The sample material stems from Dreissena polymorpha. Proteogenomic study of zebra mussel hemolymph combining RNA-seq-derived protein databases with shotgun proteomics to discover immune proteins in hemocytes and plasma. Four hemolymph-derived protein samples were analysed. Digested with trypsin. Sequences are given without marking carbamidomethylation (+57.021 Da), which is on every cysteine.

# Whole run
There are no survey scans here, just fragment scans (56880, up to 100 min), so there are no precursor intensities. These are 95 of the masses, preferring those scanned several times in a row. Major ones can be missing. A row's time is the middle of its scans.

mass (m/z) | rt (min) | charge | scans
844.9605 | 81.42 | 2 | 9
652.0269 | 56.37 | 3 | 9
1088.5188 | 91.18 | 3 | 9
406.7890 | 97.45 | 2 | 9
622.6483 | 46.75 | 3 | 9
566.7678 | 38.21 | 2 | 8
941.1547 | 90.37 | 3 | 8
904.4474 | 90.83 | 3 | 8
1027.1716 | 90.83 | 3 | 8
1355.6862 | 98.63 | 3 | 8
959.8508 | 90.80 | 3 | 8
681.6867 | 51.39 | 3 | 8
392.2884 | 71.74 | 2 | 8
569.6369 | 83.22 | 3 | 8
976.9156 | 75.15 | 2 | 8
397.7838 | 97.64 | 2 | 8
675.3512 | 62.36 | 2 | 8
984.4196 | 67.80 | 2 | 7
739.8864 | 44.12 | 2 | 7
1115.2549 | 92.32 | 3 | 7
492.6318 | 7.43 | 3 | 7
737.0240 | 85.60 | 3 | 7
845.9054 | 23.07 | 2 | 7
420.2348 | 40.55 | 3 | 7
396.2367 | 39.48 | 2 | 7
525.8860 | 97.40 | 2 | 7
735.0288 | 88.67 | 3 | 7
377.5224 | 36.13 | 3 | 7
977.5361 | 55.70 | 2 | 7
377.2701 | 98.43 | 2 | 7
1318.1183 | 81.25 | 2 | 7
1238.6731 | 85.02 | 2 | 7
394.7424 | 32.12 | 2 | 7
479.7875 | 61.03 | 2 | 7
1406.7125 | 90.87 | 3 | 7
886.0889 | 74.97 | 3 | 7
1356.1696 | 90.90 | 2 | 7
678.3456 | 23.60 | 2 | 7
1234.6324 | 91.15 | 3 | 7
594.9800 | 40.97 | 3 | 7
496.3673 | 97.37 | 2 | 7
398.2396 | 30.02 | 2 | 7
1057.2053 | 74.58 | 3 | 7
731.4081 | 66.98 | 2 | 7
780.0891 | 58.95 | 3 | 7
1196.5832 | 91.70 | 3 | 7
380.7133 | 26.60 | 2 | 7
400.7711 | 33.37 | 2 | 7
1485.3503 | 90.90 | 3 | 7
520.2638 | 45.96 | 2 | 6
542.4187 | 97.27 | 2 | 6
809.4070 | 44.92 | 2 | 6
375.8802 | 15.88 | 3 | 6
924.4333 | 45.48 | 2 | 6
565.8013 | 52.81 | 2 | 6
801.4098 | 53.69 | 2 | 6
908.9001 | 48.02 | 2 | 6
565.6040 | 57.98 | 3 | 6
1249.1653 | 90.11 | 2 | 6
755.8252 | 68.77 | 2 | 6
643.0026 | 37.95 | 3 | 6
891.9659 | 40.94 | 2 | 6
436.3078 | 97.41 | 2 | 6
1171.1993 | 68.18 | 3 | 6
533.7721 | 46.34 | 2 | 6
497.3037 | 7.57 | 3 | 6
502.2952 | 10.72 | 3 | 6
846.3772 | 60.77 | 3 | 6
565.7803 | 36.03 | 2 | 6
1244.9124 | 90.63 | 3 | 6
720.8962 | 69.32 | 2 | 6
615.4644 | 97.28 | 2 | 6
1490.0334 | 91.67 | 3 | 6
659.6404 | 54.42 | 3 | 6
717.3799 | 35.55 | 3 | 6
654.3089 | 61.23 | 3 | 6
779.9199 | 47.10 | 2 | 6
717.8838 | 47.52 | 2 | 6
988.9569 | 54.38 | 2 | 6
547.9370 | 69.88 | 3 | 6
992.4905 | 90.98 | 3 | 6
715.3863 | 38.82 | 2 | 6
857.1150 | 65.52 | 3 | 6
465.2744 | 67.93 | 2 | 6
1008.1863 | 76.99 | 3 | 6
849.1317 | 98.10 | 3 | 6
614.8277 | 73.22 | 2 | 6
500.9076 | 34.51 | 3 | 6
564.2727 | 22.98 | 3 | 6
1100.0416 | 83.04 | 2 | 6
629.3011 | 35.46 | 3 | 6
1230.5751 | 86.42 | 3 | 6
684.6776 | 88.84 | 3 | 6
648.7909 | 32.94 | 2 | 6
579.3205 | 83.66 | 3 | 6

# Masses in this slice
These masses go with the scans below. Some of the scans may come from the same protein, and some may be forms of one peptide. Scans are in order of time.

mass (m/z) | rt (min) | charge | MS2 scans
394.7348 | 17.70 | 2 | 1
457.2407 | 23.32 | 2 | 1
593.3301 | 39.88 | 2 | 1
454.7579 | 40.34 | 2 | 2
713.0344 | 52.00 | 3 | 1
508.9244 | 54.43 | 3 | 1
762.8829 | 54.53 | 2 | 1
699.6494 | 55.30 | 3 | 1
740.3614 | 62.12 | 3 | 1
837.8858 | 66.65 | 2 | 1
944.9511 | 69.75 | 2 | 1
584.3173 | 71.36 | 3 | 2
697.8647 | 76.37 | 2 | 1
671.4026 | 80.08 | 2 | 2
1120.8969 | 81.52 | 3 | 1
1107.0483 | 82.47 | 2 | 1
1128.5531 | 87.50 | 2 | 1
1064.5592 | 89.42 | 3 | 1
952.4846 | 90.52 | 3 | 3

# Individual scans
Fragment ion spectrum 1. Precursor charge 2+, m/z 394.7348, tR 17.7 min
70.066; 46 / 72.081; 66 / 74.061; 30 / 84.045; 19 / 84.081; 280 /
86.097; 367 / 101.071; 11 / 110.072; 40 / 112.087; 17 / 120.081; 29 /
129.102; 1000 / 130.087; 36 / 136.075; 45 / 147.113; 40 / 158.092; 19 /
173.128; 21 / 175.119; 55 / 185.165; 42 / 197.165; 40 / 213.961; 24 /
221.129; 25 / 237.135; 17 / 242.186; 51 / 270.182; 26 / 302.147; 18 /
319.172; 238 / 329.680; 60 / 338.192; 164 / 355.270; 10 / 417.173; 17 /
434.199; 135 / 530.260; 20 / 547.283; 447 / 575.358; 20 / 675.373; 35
Likeliest peptide: IKLDGSR (0.98)
Fragment annotation: [(175.119, "y1"), (319.172, "y3"), (434.199, "y4"), (547.283, "y5"), (675.373, "y6"), (338.192, "y6 2+"), (242.186, "b2"), (355.270, "b3"), (158.092, "y1-NH3"), (302.147, "y3-NH3"), (417.173, "y4-NH3"), (530.260, "y5-NH3"), (329.680, "y6-NH3 2+"), (84.081, "immonium K-NH3"), (86.097, "immonium L/I"), (112.087, "immonium R-NH3")]

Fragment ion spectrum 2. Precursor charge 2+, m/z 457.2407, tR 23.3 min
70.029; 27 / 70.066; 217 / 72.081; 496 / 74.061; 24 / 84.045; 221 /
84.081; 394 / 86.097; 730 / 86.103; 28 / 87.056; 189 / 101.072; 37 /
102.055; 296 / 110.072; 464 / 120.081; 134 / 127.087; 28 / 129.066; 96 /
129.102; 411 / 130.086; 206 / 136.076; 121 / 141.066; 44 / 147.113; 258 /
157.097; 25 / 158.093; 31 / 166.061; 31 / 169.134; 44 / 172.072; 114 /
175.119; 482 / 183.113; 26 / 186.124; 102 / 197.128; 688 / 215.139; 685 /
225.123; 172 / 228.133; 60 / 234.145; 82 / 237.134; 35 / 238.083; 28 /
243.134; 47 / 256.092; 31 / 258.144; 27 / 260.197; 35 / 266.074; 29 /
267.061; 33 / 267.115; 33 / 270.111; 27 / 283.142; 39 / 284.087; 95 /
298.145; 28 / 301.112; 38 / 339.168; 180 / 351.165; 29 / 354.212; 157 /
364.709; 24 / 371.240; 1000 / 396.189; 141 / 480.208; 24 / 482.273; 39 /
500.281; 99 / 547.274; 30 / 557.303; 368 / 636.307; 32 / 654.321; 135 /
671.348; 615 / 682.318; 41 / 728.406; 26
Likeliest peptide: ELNGEPVR (0.90)
Fragment annotation: [(175.119, "y1"), (371.240, "y3"), (500.281, "y4"), (557.303, "y5"), (671.348, "y6"), (243.134, "b2"), (158.093, "y1-NH3"), (354.212, "y3-NH3"), (482.273, "y4-H2O"), (654.321, "y6-NH3"), (225.123, "b2-H2O"), (339.168, "b3-H2O"), (396.189, "b4-H2O"), (102.055, "a1"), (215.139, "a2"), (169.134, "internal PV-CO"), (172.072, "internal NG"), (197.128, "internal PV"), (228.133, "internal LN"), (301.112, "internal NGE"), (70.066, "immonium P"), (72.081, "immonium V"), (84.045, "immonium E-H2O"), (86.097, "immonium L/I"), (87.056, "immonium N")]

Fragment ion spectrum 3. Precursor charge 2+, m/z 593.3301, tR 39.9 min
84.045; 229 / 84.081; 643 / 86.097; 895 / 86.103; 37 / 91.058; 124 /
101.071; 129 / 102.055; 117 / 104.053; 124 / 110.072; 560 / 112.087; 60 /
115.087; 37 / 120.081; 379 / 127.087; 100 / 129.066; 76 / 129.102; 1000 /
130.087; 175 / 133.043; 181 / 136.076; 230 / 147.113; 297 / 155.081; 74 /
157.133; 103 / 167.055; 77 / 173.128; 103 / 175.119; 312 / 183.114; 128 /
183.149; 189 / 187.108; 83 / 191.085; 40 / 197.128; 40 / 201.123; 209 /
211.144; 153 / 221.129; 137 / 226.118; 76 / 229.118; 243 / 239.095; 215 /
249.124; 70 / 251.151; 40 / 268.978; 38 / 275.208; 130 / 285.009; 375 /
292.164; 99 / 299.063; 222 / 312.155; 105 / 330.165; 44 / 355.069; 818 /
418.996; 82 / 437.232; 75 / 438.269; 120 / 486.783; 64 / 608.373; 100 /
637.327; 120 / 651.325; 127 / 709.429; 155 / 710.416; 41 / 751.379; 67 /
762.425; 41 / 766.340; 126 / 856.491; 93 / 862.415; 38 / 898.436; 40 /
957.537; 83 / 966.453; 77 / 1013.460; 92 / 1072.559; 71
Likeliest peptide: LDTFTAVYKK (0.99)
Fragment annotation: [(147.113, "y1"), (275.208, "y2"), (438.269, "y3"), (608.373, "y5"), (709.429, "y6"), (856.491, "y7"), (957.537, "y8"), (1072.559, "y9"), (229.118, "b2"), (330.165, "b3"), (129.102, "y1-H2O"), (130.087, "y1-NH3"), (312.155, "b3-H2O"), (201.123, "a2"), (84.081, "immonium K-NH3"), (86.097, "immonium L/I"), (120.081, "immonium F"), (136.076, "immonium Y")]

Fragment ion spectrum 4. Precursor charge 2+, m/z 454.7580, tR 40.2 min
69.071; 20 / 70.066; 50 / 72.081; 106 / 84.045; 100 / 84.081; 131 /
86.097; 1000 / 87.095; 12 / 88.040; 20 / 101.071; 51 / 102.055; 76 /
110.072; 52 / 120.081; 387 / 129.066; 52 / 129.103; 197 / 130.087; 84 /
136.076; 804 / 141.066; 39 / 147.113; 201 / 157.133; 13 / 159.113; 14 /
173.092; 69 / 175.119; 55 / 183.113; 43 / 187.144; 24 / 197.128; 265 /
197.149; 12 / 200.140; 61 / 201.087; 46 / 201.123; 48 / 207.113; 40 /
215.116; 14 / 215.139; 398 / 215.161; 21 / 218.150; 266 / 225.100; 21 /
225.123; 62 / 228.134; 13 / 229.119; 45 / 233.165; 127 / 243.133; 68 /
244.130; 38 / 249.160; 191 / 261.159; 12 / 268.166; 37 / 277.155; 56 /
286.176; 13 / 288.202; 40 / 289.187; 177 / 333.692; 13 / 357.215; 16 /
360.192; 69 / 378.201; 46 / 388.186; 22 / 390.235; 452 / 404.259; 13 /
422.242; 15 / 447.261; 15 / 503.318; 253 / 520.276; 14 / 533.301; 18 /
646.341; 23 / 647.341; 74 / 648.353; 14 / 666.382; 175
Likeliest peptide: ELYITAAK (0.99)
Fragment annotation: [(147.113, "y1"), (218.150, "y2"), (289.187, "y3"), (390.235, "y4"), (503.318, "y5"), (666.382, "y6"), (333.692, "y6 2+"), (243.133, "b2"), (129.103, "y1-H2O"), (130.087, "y1-NH3"), (200.140, "y2-H2O"), (201.123, "y2-NH3"), (225.123, "b2-H2O"), (388.186, "b3-H2O"), (102.055, "a1"), (215.139, "a2"), (378.201, "a3"), (173.092, "internal TA"), (244.130, "internal TAA"), (249.160, "internal LY-CO"), (268.166, "internal ITA-H2O"), (277.155, "internal LY"), (286.176, "internal ITA"), (357.215, "internal ITAA"), (84.045, "immonium E-H2O"), (84.081, "immonium K-NH3"), (86.097, "immonium L/I"), (136.076, "immonium Y")]

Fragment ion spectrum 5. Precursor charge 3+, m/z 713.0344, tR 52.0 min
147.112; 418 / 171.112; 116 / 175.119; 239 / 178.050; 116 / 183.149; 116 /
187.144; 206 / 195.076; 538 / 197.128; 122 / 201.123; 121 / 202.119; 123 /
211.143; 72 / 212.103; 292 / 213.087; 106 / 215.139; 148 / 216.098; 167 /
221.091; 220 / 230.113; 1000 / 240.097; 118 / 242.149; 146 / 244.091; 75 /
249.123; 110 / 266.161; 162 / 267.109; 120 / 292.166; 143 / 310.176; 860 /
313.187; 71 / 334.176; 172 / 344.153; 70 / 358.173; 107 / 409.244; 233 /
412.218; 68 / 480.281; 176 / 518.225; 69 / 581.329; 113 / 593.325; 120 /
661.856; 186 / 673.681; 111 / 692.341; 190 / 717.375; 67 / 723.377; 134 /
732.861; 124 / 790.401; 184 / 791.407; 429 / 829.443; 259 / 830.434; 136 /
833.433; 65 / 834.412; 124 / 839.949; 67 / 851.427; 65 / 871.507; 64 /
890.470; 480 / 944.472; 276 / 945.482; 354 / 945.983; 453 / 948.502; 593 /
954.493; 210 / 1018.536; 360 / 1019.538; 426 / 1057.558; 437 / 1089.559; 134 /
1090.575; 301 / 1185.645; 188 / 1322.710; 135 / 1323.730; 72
Likeliest peptide: TQQTNIEHKLDTFTAVYK (0.99)
Fragment annotation: [(147.112, "y1"), (310.176, "y2"), (409.244, "y3"), (480.281, "y4"), (581.329, "y5"), (829.443, "y7"), (944.472, "y8"), (1057.558, "y9"), (1185.645, "y10"), (593.325, "y10 2+"), (1322.710, "y11"), (661.856, "y11 2+"), (839.949, "y14 2+"), (890.470, "y15 2+"), (954.493, "y16 2+"), (1018.536, "y17 2+"), (230.113, "b2"), (358.173, "b3"), (292.166, "y2-H2O"), (717.375, "y12-H2O 2+"), (945.482, "y16-H2O 2+"), (945.983, "y16-NH3 2+"), (212.103, "b2-H2O"), (213.087, "b2-NH3"), (202.119, "a2"), (171.112, "internal AV"), (216.098, "internal TN"), (249.123, "internal TF"), (266.161, "internal HK"), (267.109, "internal EH"), (334.176, "internal AVY")]

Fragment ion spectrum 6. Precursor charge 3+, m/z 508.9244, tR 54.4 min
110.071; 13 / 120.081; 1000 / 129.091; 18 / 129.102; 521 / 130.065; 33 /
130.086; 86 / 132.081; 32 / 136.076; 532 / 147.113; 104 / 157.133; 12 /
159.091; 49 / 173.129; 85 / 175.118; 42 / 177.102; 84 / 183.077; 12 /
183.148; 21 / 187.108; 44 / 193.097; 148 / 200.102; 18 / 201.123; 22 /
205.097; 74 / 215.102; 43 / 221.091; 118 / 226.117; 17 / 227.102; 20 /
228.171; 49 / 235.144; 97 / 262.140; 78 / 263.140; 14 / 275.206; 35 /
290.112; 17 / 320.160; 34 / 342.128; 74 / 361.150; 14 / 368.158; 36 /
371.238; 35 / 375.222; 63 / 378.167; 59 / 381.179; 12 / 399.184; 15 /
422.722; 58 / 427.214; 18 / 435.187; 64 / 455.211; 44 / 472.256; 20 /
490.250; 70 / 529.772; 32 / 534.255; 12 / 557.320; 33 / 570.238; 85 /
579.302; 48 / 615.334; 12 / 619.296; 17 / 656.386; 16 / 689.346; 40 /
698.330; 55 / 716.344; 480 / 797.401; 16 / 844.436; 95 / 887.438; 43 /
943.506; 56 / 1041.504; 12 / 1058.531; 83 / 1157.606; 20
Likeliest peptide: FGYVDVKPEDLDK (0.99)
Fragment annotation: [(147.113, "y1"), (262.140, "y2"), (375.222, "y3"), (490.250, "y4"), (619.296, "y5"), (716.344, "y6"), (844.436, "y7"), (422.722, "y7 2+"), (943.506, "y8"), (472.256, "y8 2+"), (1058.531, "y9"), (529.772, "y9 2+"), (1157.606, "y10"), (579.302, "y10 2+"), (689.346, "y12 2+"), (205.097, "b2"), (368.158, "b3"), (129.102, "y1-H2O"), (130.086, "y1-NH3"), (698.330, "y6-H2O"), (1041.504, "y9-NH3"), (177.102, "a2"), (187.108, "internal VD-CO"), (193.097, "internal GY-CO"), (215.102, "internal VD"), (221.091, "internal GY"), (227.102, "internal PE"), (228.171, "internal VK"), (235.144, "internal YV-CO"), (263.140, "internal YV"), (320.160, "internal GYV"), (342.128, "internal PED"), (378.167, "internal YVD"), (435.187, "internal GYVD"), (455.211, "internal PEDL"), (570.238, "internal PEDLD"), (120.081, "immonium F"), (136.076, "immonium Y")]

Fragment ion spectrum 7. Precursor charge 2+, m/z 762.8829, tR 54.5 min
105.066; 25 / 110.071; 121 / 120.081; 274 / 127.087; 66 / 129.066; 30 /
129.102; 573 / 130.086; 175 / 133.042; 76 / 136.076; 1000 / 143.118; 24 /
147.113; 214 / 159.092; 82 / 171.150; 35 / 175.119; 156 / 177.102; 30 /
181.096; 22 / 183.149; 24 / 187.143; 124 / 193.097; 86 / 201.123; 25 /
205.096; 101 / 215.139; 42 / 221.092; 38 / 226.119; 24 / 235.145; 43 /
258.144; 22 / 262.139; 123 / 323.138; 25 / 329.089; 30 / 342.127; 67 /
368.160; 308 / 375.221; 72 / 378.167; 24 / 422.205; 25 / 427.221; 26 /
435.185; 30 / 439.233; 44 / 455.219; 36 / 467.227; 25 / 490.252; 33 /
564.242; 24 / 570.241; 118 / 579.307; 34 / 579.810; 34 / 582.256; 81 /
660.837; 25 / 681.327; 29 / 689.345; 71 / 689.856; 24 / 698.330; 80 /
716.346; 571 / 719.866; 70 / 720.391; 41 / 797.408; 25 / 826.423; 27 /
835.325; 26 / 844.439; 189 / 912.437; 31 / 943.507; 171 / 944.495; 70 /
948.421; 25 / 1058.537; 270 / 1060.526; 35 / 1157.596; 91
Same neutral mass as scan 6, at another charge and at about the same time. Recurring here: that scan's y4, y6, y7, y8, y9, y10, y10 2+ and y12 2+.
Likeliest peptide: FGYVDVKPEDLDK (0.99)
Fragment annotation: [(147.113, "y1"), (262.139, "y2"), (375.221, "y3"), (490.252, "y4"), (716.346, "y6"), (844.439, "y7"), (943.507, "y8"), (1058.537, "y9"), (1157.596, "y10"), (579.307, "y10 2+"), (660.837, "y11 2+"), (689.345, "y12 2+"), (205.096, "b2"), (368.160, "b3"), (467.227, "b4"), (582.256, "b5"), (681.327, "b6"), (129.102, "y1-H2O"), (130.086, "y1-NH3"), (698.330, "y6-H2O"), (826.423, "y7-H2O"), (564.242, "b5-H2O"), (177.102, "a2"), (439.233, "a4"), (193.097, "internal GY-CO"), (221.092, "internal GY"), (342.127, "internal PED"), (378.167, "internal YVD"), (435.185, "internal GYVD"), (570.241, "internal PEDLD"), (120.081, "immonium F"), (136.076, "immonium Y"), (579.810, "y10 2+ 13C")]

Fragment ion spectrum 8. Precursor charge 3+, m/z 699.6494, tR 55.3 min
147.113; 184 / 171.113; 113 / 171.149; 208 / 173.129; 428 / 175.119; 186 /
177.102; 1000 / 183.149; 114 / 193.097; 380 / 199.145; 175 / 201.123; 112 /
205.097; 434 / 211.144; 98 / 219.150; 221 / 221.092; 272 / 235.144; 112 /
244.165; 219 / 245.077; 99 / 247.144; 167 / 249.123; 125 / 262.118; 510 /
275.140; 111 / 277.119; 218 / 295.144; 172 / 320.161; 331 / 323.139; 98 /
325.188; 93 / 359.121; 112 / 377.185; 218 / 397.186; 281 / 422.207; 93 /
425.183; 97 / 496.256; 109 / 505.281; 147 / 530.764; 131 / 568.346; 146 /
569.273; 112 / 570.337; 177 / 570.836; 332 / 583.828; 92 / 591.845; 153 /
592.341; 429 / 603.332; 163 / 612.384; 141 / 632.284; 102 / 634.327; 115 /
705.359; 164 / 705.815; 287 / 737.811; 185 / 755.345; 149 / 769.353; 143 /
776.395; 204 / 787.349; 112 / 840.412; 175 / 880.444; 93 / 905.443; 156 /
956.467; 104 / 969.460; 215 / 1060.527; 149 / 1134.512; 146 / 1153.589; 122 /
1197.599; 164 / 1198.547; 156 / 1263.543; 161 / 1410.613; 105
Likeliest peptide: GFGYVVFENDEAAEKM[Oxidation]M[Oxidation]K (0.99)
Fragment annotation: [(147.113, "y1"), (221.092, "y3 2+"), (569.273, "y4"), (769.353, "y6"), (737.811, "y12 2+"), (787.349, "y13 2+"), (205.097, "b2"), (262.118, "b3"), (425.183, "b4"), (277.119, "y2-NH3"), (377.185, "y3-CH4SO"), (505.281, "y4-CH4SO"), (634.327, "y5-CH4SO"), (705.359, "y6-CH4SO"), (776.395, "y7-CH4SO"), (905.443, "y8-CH4SO"), (1134.512, "y10-CH4SO"), (1410.613, "y12-CH4SO"), (705.815, "y12-CH4SO 2+"), (755.345, "y13-CH4SO 2+"), (177.102, "a2"), (397.186, "a4"), (320.161, "internal GYV"), (359.121, "internal END")]

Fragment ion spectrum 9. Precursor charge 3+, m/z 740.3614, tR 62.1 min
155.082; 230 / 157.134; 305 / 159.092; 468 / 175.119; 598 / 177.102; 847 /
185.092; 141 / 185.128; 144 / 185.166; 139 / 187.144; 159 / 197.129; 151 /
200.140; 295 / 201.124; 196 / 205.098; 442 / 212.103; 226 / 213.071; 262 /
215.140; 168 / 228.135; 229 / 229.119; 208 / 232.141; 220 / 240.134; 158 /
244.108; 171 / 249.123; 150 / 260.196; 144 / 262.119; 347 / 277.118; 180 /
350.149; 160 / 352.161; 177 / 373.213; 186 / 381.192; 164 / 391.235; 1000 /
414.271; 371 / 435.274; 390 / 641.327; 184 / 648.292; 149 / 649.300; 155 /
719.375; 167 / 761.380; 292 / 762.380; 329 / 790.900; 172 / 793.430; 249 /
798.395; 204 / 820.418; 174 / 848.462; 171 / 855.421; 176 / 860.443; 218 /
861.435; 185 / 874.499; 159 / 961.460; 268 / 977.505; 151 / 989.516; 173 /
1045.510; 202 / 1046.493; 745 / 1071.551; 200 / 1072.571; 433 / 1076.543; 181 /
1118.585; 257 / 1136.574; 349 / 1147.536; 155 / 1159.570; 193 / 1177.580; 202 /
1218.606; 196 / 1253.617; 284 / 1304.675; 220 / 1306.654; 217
Likeliest peptide: GFGFVEFESVEDAEKAKAEK via the M+2 peak (0.80)
Fragment annotation: [(874.499, "y8"), (989.516, "y9"), (1118.585, "y10"), (1304.675, "y12"), (790.900, "y14 2+"), (855.421, "y15 2+"), (205.098, "b2"), (262.119, "b3"), (244.108, "b3-H2O"), (177.102, "a2")]

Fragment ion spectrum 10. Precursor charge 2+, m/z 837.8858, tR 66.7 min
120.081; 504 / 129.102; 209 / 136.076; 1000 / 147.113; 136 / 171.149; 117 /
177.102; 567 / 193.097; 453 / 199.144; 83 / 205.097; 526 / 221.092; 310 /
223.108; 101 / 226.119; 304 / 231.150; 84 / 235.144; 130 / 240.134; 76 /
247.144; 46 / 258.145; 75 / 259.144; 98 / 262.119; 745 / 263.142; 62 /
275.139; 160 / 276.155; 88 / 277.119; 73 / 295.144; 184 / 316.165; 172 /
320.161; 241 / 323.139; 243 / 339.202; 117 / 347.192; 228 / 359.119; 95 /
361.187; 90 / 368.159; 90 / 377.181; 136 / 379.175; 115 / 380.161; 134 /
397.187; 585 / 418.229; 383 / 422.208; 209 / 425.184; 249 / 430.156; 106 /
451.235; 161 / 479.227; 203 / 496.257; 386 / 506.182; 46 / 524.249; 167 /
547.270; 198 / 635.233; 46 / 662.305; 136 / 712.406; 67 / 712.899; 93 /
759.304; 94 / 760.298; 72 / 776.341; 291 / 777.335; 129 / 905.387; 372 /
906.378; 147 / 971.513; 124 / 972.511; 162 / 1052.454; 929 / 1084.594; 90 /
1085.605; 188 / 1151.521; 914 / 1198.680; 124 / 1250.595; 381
Against scan 8, the neutral mass is about 422.17 Da lighter. The peaks in common include scan 8's b2, b3, b4 and y1. Moved by the same mass: that scan's y6 to 347.192 (y3 here).
Likeliest peptide: GFGYVVFENDEAAEK (0.99)
Fragment annotation: [(147.113, "y1"), (276.155, "y2"), (347.192, "y3"), (418.229, "y4"), (547.270, "y5"), (662.305, "y6"), (776.341, "y7"), (905.387, "y8"), (1052.454, "y9"), (1151.521, "y10"), (1250.595, "y11"), (205.097, "b2"), (262.119, "b3"), (425.184, "b4"), (524.249, "b5"), (129.102, "y1-H2O"), (258.145, "y2-H2O"), (380.161, "y7-NH3 2+"), (177.102, "a2"), (397.187, "a4"), (496.257, "a5"), (171.149, "internal VV-CO"), (193.097, "internal GY-CO"), (199.144, "internal VV"), (221.092, "internal GY"), (247.144, "internal VF"), (277.119, "internal FE"), (320.161, "internal GYV"), (359.119, "internal END"), (368.159, "internal FGY"), (430.156, "internal NDEA"), (120.081, "immonium F"), (136.076, "immonium Y")]

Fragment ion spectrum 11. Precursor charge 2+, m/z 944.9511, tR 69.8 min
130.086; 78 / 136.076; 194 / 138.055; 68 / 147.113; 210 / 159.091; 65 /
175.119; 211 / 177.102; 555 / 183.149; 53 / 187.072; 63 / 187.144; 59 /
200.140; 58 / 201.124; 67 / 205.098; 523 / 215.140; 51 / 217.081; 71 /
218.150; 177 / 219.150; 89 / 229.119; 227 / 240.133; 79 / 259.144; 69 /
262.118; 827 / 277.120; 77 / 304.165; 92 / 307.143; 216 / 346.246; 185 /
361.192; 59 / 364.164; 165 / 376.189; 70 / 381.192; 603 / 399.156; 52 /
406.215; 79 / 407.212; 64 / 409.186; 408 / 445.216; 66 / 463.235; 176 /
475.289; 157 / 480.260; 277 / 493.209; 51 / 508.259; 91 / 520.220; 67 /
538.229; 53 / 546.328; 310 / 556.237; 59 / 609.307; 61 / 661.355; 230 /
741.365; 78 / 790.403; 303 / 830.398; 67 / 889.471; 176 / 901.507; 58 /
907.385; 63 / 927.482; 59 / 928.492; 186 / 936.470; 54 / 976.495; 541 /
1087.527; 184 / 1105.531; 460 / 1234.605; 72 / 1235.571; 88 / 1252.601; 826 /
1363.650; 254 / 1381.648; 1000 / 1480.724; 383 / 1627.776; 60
Likeliest peptide: GFGFVEFESVEDAEKAK (0.99)
Fragment annotation: [(147.113, "y1"), (218.150, "y2"), (346.246, "y3"), (475.289, "y4"), (546.328, "y5"), (661.355, "y6"), (790.403, "y7"), (889.471, "y8"), (976.495, "y9"), (1105.531, "y10"), (1252.601, "y11"), (1381.648, "y12"), (1480.724, "y13"), (1627.776, "y14"), (205.098, "b2"), (262.118, "b3"), (409.186, "b4"), (508.259, "b5"), (130.086, "y1-NH3"), (200.140, "y2-H2O"), (201.124, "y2-NH3"), (1087.527, "y10-H2O"), (1234.605, "y11-H2O"), (1235.571, "y11-NH3"), (1363.650, "y12-H2O"), (177.102, "a2"), (381.192, "a4"), (480.260, "a5"), (187.072, "internal DA"), (217.081, "internal ES"), (229.119, "internal VE"), (277.120, "internal EF"), (304.165, "internal GFV"), (376.189, "internal FVE")]

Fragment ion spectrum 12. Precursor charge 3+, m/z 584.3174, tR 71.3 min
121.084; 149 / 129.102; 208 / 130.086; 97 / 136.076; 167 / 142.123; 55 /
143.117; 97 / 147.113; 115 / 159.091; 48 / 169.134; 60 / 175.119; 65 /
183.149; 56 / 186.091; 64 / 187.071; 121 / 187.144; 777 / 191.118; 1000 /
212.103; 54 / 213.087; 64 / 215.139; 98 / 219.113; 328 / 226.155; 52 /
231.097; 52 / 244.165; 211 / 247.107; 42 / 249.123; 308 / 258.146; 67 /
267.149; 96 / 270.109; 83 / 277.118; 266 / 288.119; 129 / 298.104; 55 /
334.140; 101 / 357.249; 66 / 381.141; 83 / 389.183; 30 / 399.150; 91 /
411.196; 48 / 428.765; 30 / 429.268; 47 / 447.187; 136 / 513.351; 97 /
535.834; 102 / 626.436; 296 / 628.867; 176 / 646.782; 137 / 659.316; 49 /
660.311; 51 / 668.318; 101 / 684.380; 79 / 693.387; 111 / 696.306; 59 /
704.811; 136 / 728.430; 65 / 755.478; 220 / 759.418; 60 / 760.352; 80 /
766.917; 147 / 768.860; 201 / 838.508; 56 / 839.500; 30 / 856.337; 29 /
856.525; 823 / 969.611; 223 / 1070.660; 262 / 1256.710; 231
Likeliest peptide: AFFEGETITEIRLPK (0.99)
Fragment annotation: [(147.113, "y1"), (244.165, "y2"), (357.249, "y3"), (513.351, "y4"), (626.436, "y5"), (755.478, "y6"), (856.525, "y7"), (428.765, "y7 2+"), (969.611, "y8"), (1070.660, "y9"), (535.834, "y9 2+"), (1256.710, "y11"), (628.867, "y11 2+"), (693.387, "y12 2+"), (766.917, "y13 2+"), (219.113, "b2"), (129.102, "y1-H2O"), (130.086, "y1-NH3"), (226.155, "y2-H2O"), (838.508, "y7-H2O"), (839.500, "y7-NH3"), (684.380, "y12-H2O 2+"), (191.118, "a2"), (187.071, "internal EG"), (187.144, "internal TI-CO"), (213.087, "internal ET-H2O"), (215.139, "internal TI"), (231.097, "internal ET"), (249.123, "internal FE-CO"), (270.109, "internal GET-H2O"), (277.118, "internal FE"), (288.119, "internal GET"), (334.140, "internal FEG")]

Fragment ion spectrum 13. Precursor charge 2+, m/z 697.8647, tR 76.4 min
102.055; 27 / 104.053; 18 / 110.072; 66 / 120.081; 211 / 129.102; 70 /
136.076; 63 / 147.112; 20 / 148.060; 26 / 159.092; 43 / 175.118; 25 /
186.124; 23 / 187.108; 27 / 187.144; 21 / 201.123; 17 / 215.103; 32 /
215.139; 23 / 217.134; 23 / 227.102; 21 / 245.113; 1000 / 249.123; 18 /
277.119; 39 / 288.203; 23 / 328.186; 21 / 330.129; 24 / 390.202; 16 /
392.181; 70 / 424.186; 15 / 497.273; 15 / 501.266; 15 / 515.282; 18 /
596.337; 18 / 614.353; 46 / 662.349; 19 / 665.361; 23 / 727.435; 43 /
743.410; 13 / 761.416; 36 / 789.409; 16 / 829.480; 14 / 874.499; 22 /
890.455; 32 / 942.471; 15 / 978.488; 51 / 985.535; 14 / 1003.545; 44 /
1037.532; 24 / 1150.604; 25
Likeliest peptide: LTGKDVIFEFPE (0.99)
Fragment annotation: [(148.060, "y1"), (245.113, "y2"), (392.181, "y3"), (215.139, "b2"), (515.282, "b5"), (614.353, "b6"), (727.435, "b7"), (874.499, "b8"), (1003.545, "b9"), (1150.604, "b10"), (227.102, "y2-H2O"), (497.273, "b5-H2O"), (596.337, "b6-H2O"), (985.535, "b9-H2O"), (187.144, "a2"), (186.124, "internal GK"), (187.108, "internal DV-CO"), (215.103, "internal DV"), (249.123, "internal FE-CO"), (277.119, "internal FE"), (328.186, "internal DVI"), (390.202, "internal IFE"), (424.186, "internal FEF"), (102.055, "immonium E"), (120.081, "immonium F")]

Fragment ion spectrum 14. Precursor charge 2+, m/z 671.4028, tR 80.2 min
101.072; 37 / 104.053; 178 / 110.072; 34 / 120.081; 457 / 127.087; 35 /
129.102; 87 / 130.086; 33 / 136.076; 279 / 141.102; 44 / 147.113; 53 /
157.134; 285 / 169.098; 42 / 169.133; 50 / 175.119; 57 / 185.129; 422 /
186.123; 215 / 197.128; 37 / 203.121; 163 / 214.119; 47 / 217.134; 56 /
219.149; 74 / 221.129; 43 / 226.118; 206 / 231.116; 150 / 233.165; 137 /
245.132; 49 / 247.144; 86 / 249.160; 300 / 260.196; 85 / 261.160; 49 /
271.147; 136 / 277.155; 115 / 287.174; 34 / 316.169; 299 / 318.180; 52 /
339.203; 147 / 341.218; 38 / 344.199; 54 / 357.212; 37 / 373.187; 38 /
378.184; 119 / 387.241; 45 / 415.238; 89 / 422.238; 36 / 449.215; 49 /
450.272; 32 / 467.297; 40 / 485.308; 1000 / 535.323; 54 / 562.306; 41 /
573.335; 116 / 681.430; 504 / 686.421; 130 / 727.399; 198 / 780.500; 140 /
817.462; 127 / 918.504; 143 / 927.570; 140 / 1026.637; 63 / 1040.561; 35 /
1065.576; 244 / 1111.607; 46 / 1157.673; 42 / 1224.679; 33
Likeliest peptide: AIMVFVPVPQLK (0.99)
Fragment annotation: [(147.113, "y1"), (260.196, "y2"), (485.308, "y4"), (681.430, "y6"), (341.218, "y6 2+"), (780.500, "y7"), (927.570, "y8"), (1026.637, "y9"), (1157.673, "y10"), (185.129, "b2"), (316.169, "b3"), (415.238, "b4"), (562.306, "b5"), (129.102, "y1-H2O"), (130.086, "y1-NH3"), (467.297, "y4-H2O"), (1065.576, "b10-NH3"), (157.134, "a2"), (387.241, "a4"), (169.133, "internal VP-CO"), (197.128, "internal VP"), (203.121, "internal MV-CO"), (219.149, "internal VF-CO"), (226.118, "internal PQ"), (231.116, "internal MV"), (245.132, "internal IM"), (247.144, "internal VF"), (339.203, "internal PQL"), (344.199, "internal IMV"), (378.184, "internal MVF"), (422.238, "internal PVPQ"), (535.323, "internal PVPQL"), (101.072, "immonium Q"), (104.053, "immonium M"), (120.081, "immonium F")]

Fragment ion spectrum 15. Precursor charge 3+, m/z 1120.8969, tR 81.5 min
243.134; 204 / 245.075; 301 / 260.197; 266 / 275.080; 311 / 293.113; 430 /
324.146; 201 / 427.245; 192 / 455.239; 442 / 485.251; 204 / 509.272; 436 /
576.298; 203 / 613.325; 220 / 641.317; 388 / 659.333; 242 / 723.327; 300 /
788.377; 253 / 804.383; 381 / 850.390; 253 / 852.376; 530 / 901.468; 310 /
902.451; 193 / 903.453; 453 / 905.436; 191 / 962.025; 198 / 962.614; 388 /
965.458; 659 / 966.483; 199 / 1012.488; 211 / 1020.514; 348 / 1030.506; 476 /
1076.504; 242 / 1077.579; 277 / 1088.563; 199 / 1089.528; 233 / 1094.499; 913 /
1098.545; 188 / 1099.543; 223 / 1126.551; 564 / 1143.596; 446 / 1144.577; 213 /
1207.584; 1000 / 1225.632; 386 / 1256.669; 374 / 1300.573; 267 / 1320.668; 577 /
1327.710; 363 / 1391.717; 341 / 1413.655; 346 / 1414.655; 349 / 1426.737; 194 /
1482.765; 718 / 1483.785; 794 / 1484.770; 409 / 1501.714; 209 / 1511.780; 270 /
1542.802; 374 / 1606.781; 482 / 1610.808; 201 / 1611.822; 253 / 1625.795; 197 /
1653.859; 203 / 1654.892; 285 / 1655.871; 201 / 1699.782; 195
Likeliest peptide: IVKPPGEKPDEFESSISQALLELEM[Oxidation]NSDLK via the M+1 peak (0.85)
Fragment annotation: [(260.197, "y2"), (576.298, "y5"), (723.327, "y6"), (852.376, "y7"), (965.458, "y8"), (1094.499, "y9"), (1207.584, "y10"), (1320.668, "y11"), (1606.781, "y14"), (1020.514, "b19 2+"), (659.333, "y6-CH4SO"), (788.377, "y7-CH4SO"), (1030.506, "y9-CH4SO"), (1256.669, "y11-CH4SO"), (1327.710, "y12-CH4SO"), (1542.802, "y14-CH4SO"), (1655.871, "y15-CH4SO"), (1501.714, "y27-NH3 2+"), (509.272, "internal PPGEK")]

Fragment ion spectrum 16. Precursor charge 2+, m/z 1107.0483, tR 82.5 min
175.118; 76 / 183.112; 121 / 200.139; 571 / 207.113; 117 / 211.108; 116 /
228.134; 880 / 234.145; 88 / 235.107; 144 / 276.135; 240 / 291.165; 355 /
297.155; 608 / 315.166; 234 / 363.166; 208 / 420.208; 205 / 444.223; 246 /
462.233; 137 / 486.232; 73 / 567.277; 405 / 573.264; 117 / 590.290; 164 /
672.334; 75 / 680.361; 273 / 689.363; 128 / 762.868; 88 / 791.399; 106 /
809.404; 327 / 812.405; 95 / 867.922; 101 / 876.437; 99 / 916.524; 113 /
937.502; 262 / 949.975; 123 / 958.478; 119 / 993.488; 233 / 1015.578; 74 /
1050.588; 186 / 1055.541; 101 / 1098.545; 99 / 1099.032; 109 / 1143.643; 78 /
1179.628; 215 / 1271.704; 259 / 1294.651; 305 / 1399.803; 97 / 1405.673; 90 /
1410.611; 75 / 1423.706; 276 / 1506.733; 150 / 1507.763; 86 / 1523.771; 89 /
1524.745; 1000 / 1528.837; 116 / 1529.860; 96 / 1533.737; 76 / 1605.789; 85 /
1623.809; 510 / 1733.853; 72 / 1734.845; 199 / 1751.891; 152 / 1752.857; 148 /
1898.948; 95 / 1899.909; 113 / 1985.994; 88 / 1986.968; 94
Likeliest peptide: NLSFQVTEDELKEIFEGSK (0.99)
Fragment annotation: [(234.145, "y2"), (291.165, "y3"), (420.208, "y4"), (567.277, "y5"), (680.361, "y6"), (809.404, "y7"), (937.502, "y8"), (1050.588, "y9"), (1179.628, "y10"), (1294.651, "y11"), (1423.706, "y12"), (1524.745, "y13"), (762.868, "y13 2+"), (1623.809, "y14"), (812.405, "y14 2+"), (1751.891, "y15"), (876.437, "y15 2+"), (1898.948, "y16"), (949.975, "y16 2+"), (1985.994, "y17"), (993.488, "y17 2+"), (228.134, "b2"), (315.166, "b3"), (462.233, "b4"), (590.290, "b5"), (689.363, "b6"), (1533.737, "b13"), (791.399, "y7-H2O"), (1405.673, "y12-H2O"), (1506.733, "y13-H2O"), (1605.789, "y14-H2O"), (1733.853, "y15-H2O"), (1734.845, "y15-NH3"), (867.922, "y15-NH3 2+"), (211.108, "b2-NH3"), (297.155, "b3-H2O"), (444.223, "b4-H2O"), (573.264, "b5-NH3"), (672.334, "b6-NH3"), (200.139, "a2"), (1098.545, "parent-NH3 2+"), (207.113, "internal SF-CO"), (235.107, "internal SF"), (276.135, "internal FQ"), (363.166, "internal SFQ")]

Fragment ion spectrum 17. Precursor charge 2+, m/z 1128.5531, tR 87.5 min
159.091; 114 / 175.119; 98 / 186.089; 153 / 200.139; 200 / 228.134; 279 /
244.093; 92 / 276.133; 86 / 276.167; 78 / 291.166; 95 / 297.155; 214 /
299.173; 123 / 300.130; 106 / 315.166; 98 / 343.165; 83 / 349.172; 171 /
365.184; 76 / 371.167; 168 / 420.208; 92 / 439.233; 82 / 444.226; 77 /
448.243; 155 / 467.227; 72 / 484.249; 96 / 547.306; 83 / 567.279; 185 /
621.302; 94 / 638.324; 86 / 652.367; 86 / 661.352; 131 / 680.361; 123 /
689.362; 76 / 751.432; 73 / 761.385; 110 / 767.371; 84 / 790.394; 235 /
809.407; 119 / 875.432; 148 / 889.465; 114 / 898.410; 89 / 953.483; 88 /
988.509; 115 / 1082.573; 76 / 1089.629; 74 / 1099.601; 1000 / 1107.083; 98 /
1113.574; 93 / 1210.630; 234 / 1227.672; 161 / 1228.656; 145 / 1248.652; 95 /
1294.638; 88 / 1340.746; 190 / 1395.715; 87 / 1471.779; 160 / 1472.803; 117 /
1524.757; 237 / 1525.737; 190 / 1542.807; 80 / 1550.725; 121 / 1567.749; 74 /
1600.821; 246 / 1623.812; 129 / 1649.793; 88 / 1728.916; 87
Relative to scan 16, the neutral mass is about 43.01 Da heavier. Recurring here: that scan's b2, b3, b6, y3, y4, y5, y6 and y7. Moved by the same mass: that scan's y13 to 1567.749.
Likeliest peptide: NLSFQVTEDELK[Carbamyl]EIFEGSK (0.80)
Fragment annotation: [(291.166, "y3"), (420.208, "y4"), (567.279, "y5"), (680.361, "y6"), (809.407, "y7"), (1567.749, "y13"), (228.134, "b2"), (315.166, "b3"), (689.362, "b6"), (1550.725, "y13-NH3"), (1649.793, "y14-NH3"), (297.155, "b3-H2O"), (444.226, "b4-H2O"), (200.139, "a2")]

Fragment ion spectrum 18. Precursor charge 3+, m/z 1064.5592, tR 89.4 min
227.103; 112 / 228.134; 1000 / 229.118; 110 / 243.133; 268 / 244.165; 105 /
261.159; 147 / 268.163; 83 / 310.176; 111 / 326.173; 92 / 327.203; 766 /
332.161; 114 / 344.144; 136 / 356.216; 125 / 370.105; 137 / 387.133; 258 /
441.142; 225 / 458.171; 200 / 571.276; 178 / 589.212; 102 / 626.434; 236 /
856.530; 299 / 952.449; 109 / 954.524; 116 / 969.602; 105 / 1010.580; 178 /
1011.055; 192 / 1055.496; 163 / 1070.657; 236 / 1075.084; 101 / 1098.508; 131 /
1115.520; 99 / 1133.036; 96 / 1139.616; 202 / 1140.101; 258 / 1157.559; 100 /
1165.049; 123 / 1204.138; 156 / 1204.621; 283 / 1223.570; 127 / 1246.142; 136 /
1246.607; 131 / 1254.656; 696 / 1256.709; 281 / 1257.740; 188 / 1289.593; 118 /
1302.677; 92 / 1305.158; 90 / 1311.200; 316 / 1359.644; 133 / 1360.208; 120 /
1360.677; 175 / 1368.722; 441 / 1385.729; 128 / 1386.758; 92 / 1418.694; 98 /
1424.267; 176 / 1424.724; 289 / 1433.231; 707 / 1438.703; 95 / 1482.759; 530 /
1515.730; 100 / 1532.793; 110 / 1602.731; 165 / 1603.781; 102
Relative to scan 12, this peptide measures about 1440.73 Da heavier. The peaks in common include scan 12's y2, y5, y7, y8, y9 and y11.
Likeliest peptide: NLVEDITEEEIRAFFEGETITEIRLPK (0.99)
Fragment annotation: [(244.165, "y2"), (626.434, "y5"), (856.530, "y7"), (969.602, "y8"), (1070.657, "y9"), (1256.709, "y11"), (1010.580, "y17 2+"), (1075.084, "y18 2+"), (1139.616, "y19 2+"), (1204.138, "y20 2+"), (1254.656, "y21 2+"), (1311.200, "y22 2+"), (1368.722, "y23 2+"), (1433.231, "y24 2+"), (1482.759, "y25 2+"), (228.134, "b2"), (327.203, "b3"), (571.276, "b5"), (1246.142, "y21-NH3 2+"), (1302.677, "y22-NH3 2+"), (1360.208, "y23-NH3 2+"), (1424.724, "y24-NH3 2+"), (310.176, "b3-NH3"), (229.118, "internal VE"), (243.133, "internal EI"), (344.144, "internal VED")]

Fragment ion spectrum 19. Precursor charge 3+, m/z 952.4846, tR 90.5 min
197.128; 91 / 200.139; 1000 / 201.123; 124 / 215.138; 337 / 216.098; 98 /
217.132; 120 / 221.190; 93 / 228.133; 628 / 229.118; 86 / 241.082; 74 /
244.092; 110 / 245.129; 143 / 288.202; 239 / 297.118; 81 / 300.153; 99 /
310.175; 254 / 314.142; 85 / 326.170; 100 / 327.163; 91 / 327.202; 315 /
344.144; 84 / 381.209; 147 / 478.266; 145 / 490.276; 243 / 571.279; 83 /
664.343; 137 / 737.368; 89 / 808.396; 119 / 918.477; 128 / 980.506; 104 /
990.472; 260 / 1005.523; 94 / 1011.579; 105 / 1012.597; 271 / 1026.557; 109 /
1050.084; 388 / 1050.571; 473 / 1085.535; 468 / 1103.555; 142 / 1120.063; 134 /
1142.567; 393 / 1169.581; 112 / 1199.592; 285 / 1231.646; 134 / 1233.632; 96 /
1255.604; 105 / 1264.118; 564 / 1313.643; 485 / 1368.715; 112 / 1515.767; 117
Likeliest peptide: NLVEDITEEEIRAFFEGETITEIR via the M+2 peak (0.90)
Fragment annotation: [(288.202, "y2"), (1085.535, "y18 2+"), (1199.592, "y20 2+"), (1264.118, "y21 2+"), (1313.643, "y22 2+"), (228.133, "b2"), (327.202, "b3"), (1255.604, "y21-NH3 2+"), (310.175, "b3-NH3"), (200.139, "a2"), (197.128, "internal IT-H2O"), (201.123, "internal VE-CO"), (215.138, "internal IT"), (229.118, "internal VE"), (344.144, "internal VED")]

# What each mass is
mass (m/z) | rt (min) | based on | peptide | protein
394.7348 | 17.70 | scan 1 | IKLDGSR | 40S ribosomal protein S7 (A0A9D3YB52)
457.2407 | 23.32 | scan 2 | ELNGEPVR | RRM domain-containing protein (A0A9D4M8J5)
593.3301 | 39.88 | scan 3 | LDTFTAVYKK | 40S ribosomal protein S7 (A0A9D3YB52)
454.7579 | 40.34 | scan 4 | ELYITAAK | 40S ribosomal protein S7 (A0A9D3YB52)
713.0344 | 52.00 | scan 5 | TQQTNIEHKLDTFTAVYK | 40S ribosomal protein S7 (A0A9D3YB52)
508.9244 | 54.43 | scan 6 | FGYVDVKPEDLDK | RRM domain-containing protein (A0A9D4M8J5)
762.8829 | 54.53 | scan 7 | FGYVDVKPEDLDK | RRM domain-containing protein (A0A9D4M8J5)
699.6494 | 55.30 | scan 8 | GFGYVVFENDEAAEKM[Oxidation]M[Oxidation]K | RRM domain-containing protein (A0A9D4M8J5)
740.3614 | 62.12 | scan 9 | GFGFVEFESVEDAEKAKAEK via the M+2 peak (uncertain) | RRM domain-containing protein (A0A9D4M8J5), if the peptide is right
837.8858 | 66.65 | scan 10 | GFGYVVFENDEAAEK | RRM domain-containing protein (A0A9D4M8J5)
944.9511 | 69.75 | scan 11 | GFGFVEFESVEDAEKAK | RRM domain-containing protein (A0A9D4M8J5)
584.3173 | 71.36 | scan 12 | AFFEGETITEIRLPK | RRM domain-containing protein (A0A9D4M8J5)
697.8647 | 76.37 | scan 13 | LTGKDVIFEFPE | 40S ribosomal protein S7 (A0A9D3YB52)
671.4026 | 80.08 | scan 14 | AIMVFVPVPQLK | 40S ribosomal protein S7 (A0A9D3YB52)
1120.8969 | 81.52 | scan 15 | IVKPPGEKPDEFESSISQALLELEM[Oxidation]NSDLK via the M+1 peak | 40S ribosomal protein S7 (A0A9D3YB52)
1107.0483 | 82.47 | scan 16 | NLSFQVTEDELKEIFEGSK | RRM domain-containing protein (A0A9D4M8J5)
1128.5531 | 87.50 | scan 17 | NLSFQVTEDELK[Carbamyl]EIFEGSK (uncertain) | RRM domain-containing protein (A0A9D4M8J5), if the peptide is right
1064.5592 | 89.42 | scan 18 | NLVEDITEEEIRAFFEGETITEIRLPK | RRM domain-containing protein (A0A9D4M8J5)
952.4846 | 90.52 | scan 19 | NLVEDITEEEIRAFFEGETITEIR via the M+2 peak | RRM domain-containing protein (A0A9D4M8J5)

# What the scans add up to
- Scans 1, 3, 4, 5, 13, 14 and 15: 7 peptides of 40S ribosomal protein S7 (DPMN_084510, A0A9D3YB52). These scans cover residues 8-37, 42-49, 58-69, 145-151 and 160-190 of its 190 residues.
- Scans 2, 6, 7, 8, 10, 11, 12, 16, 18 and 19: 9 peptides of RRM domain-containing protein (DPMN_035063, A0A9D4M8J5). These scans cover residues 40-52, 60-67, 96-122, 130-147, 189-207 and 221-237 of its 352 residues. Scans 9 and 17 may belong here too.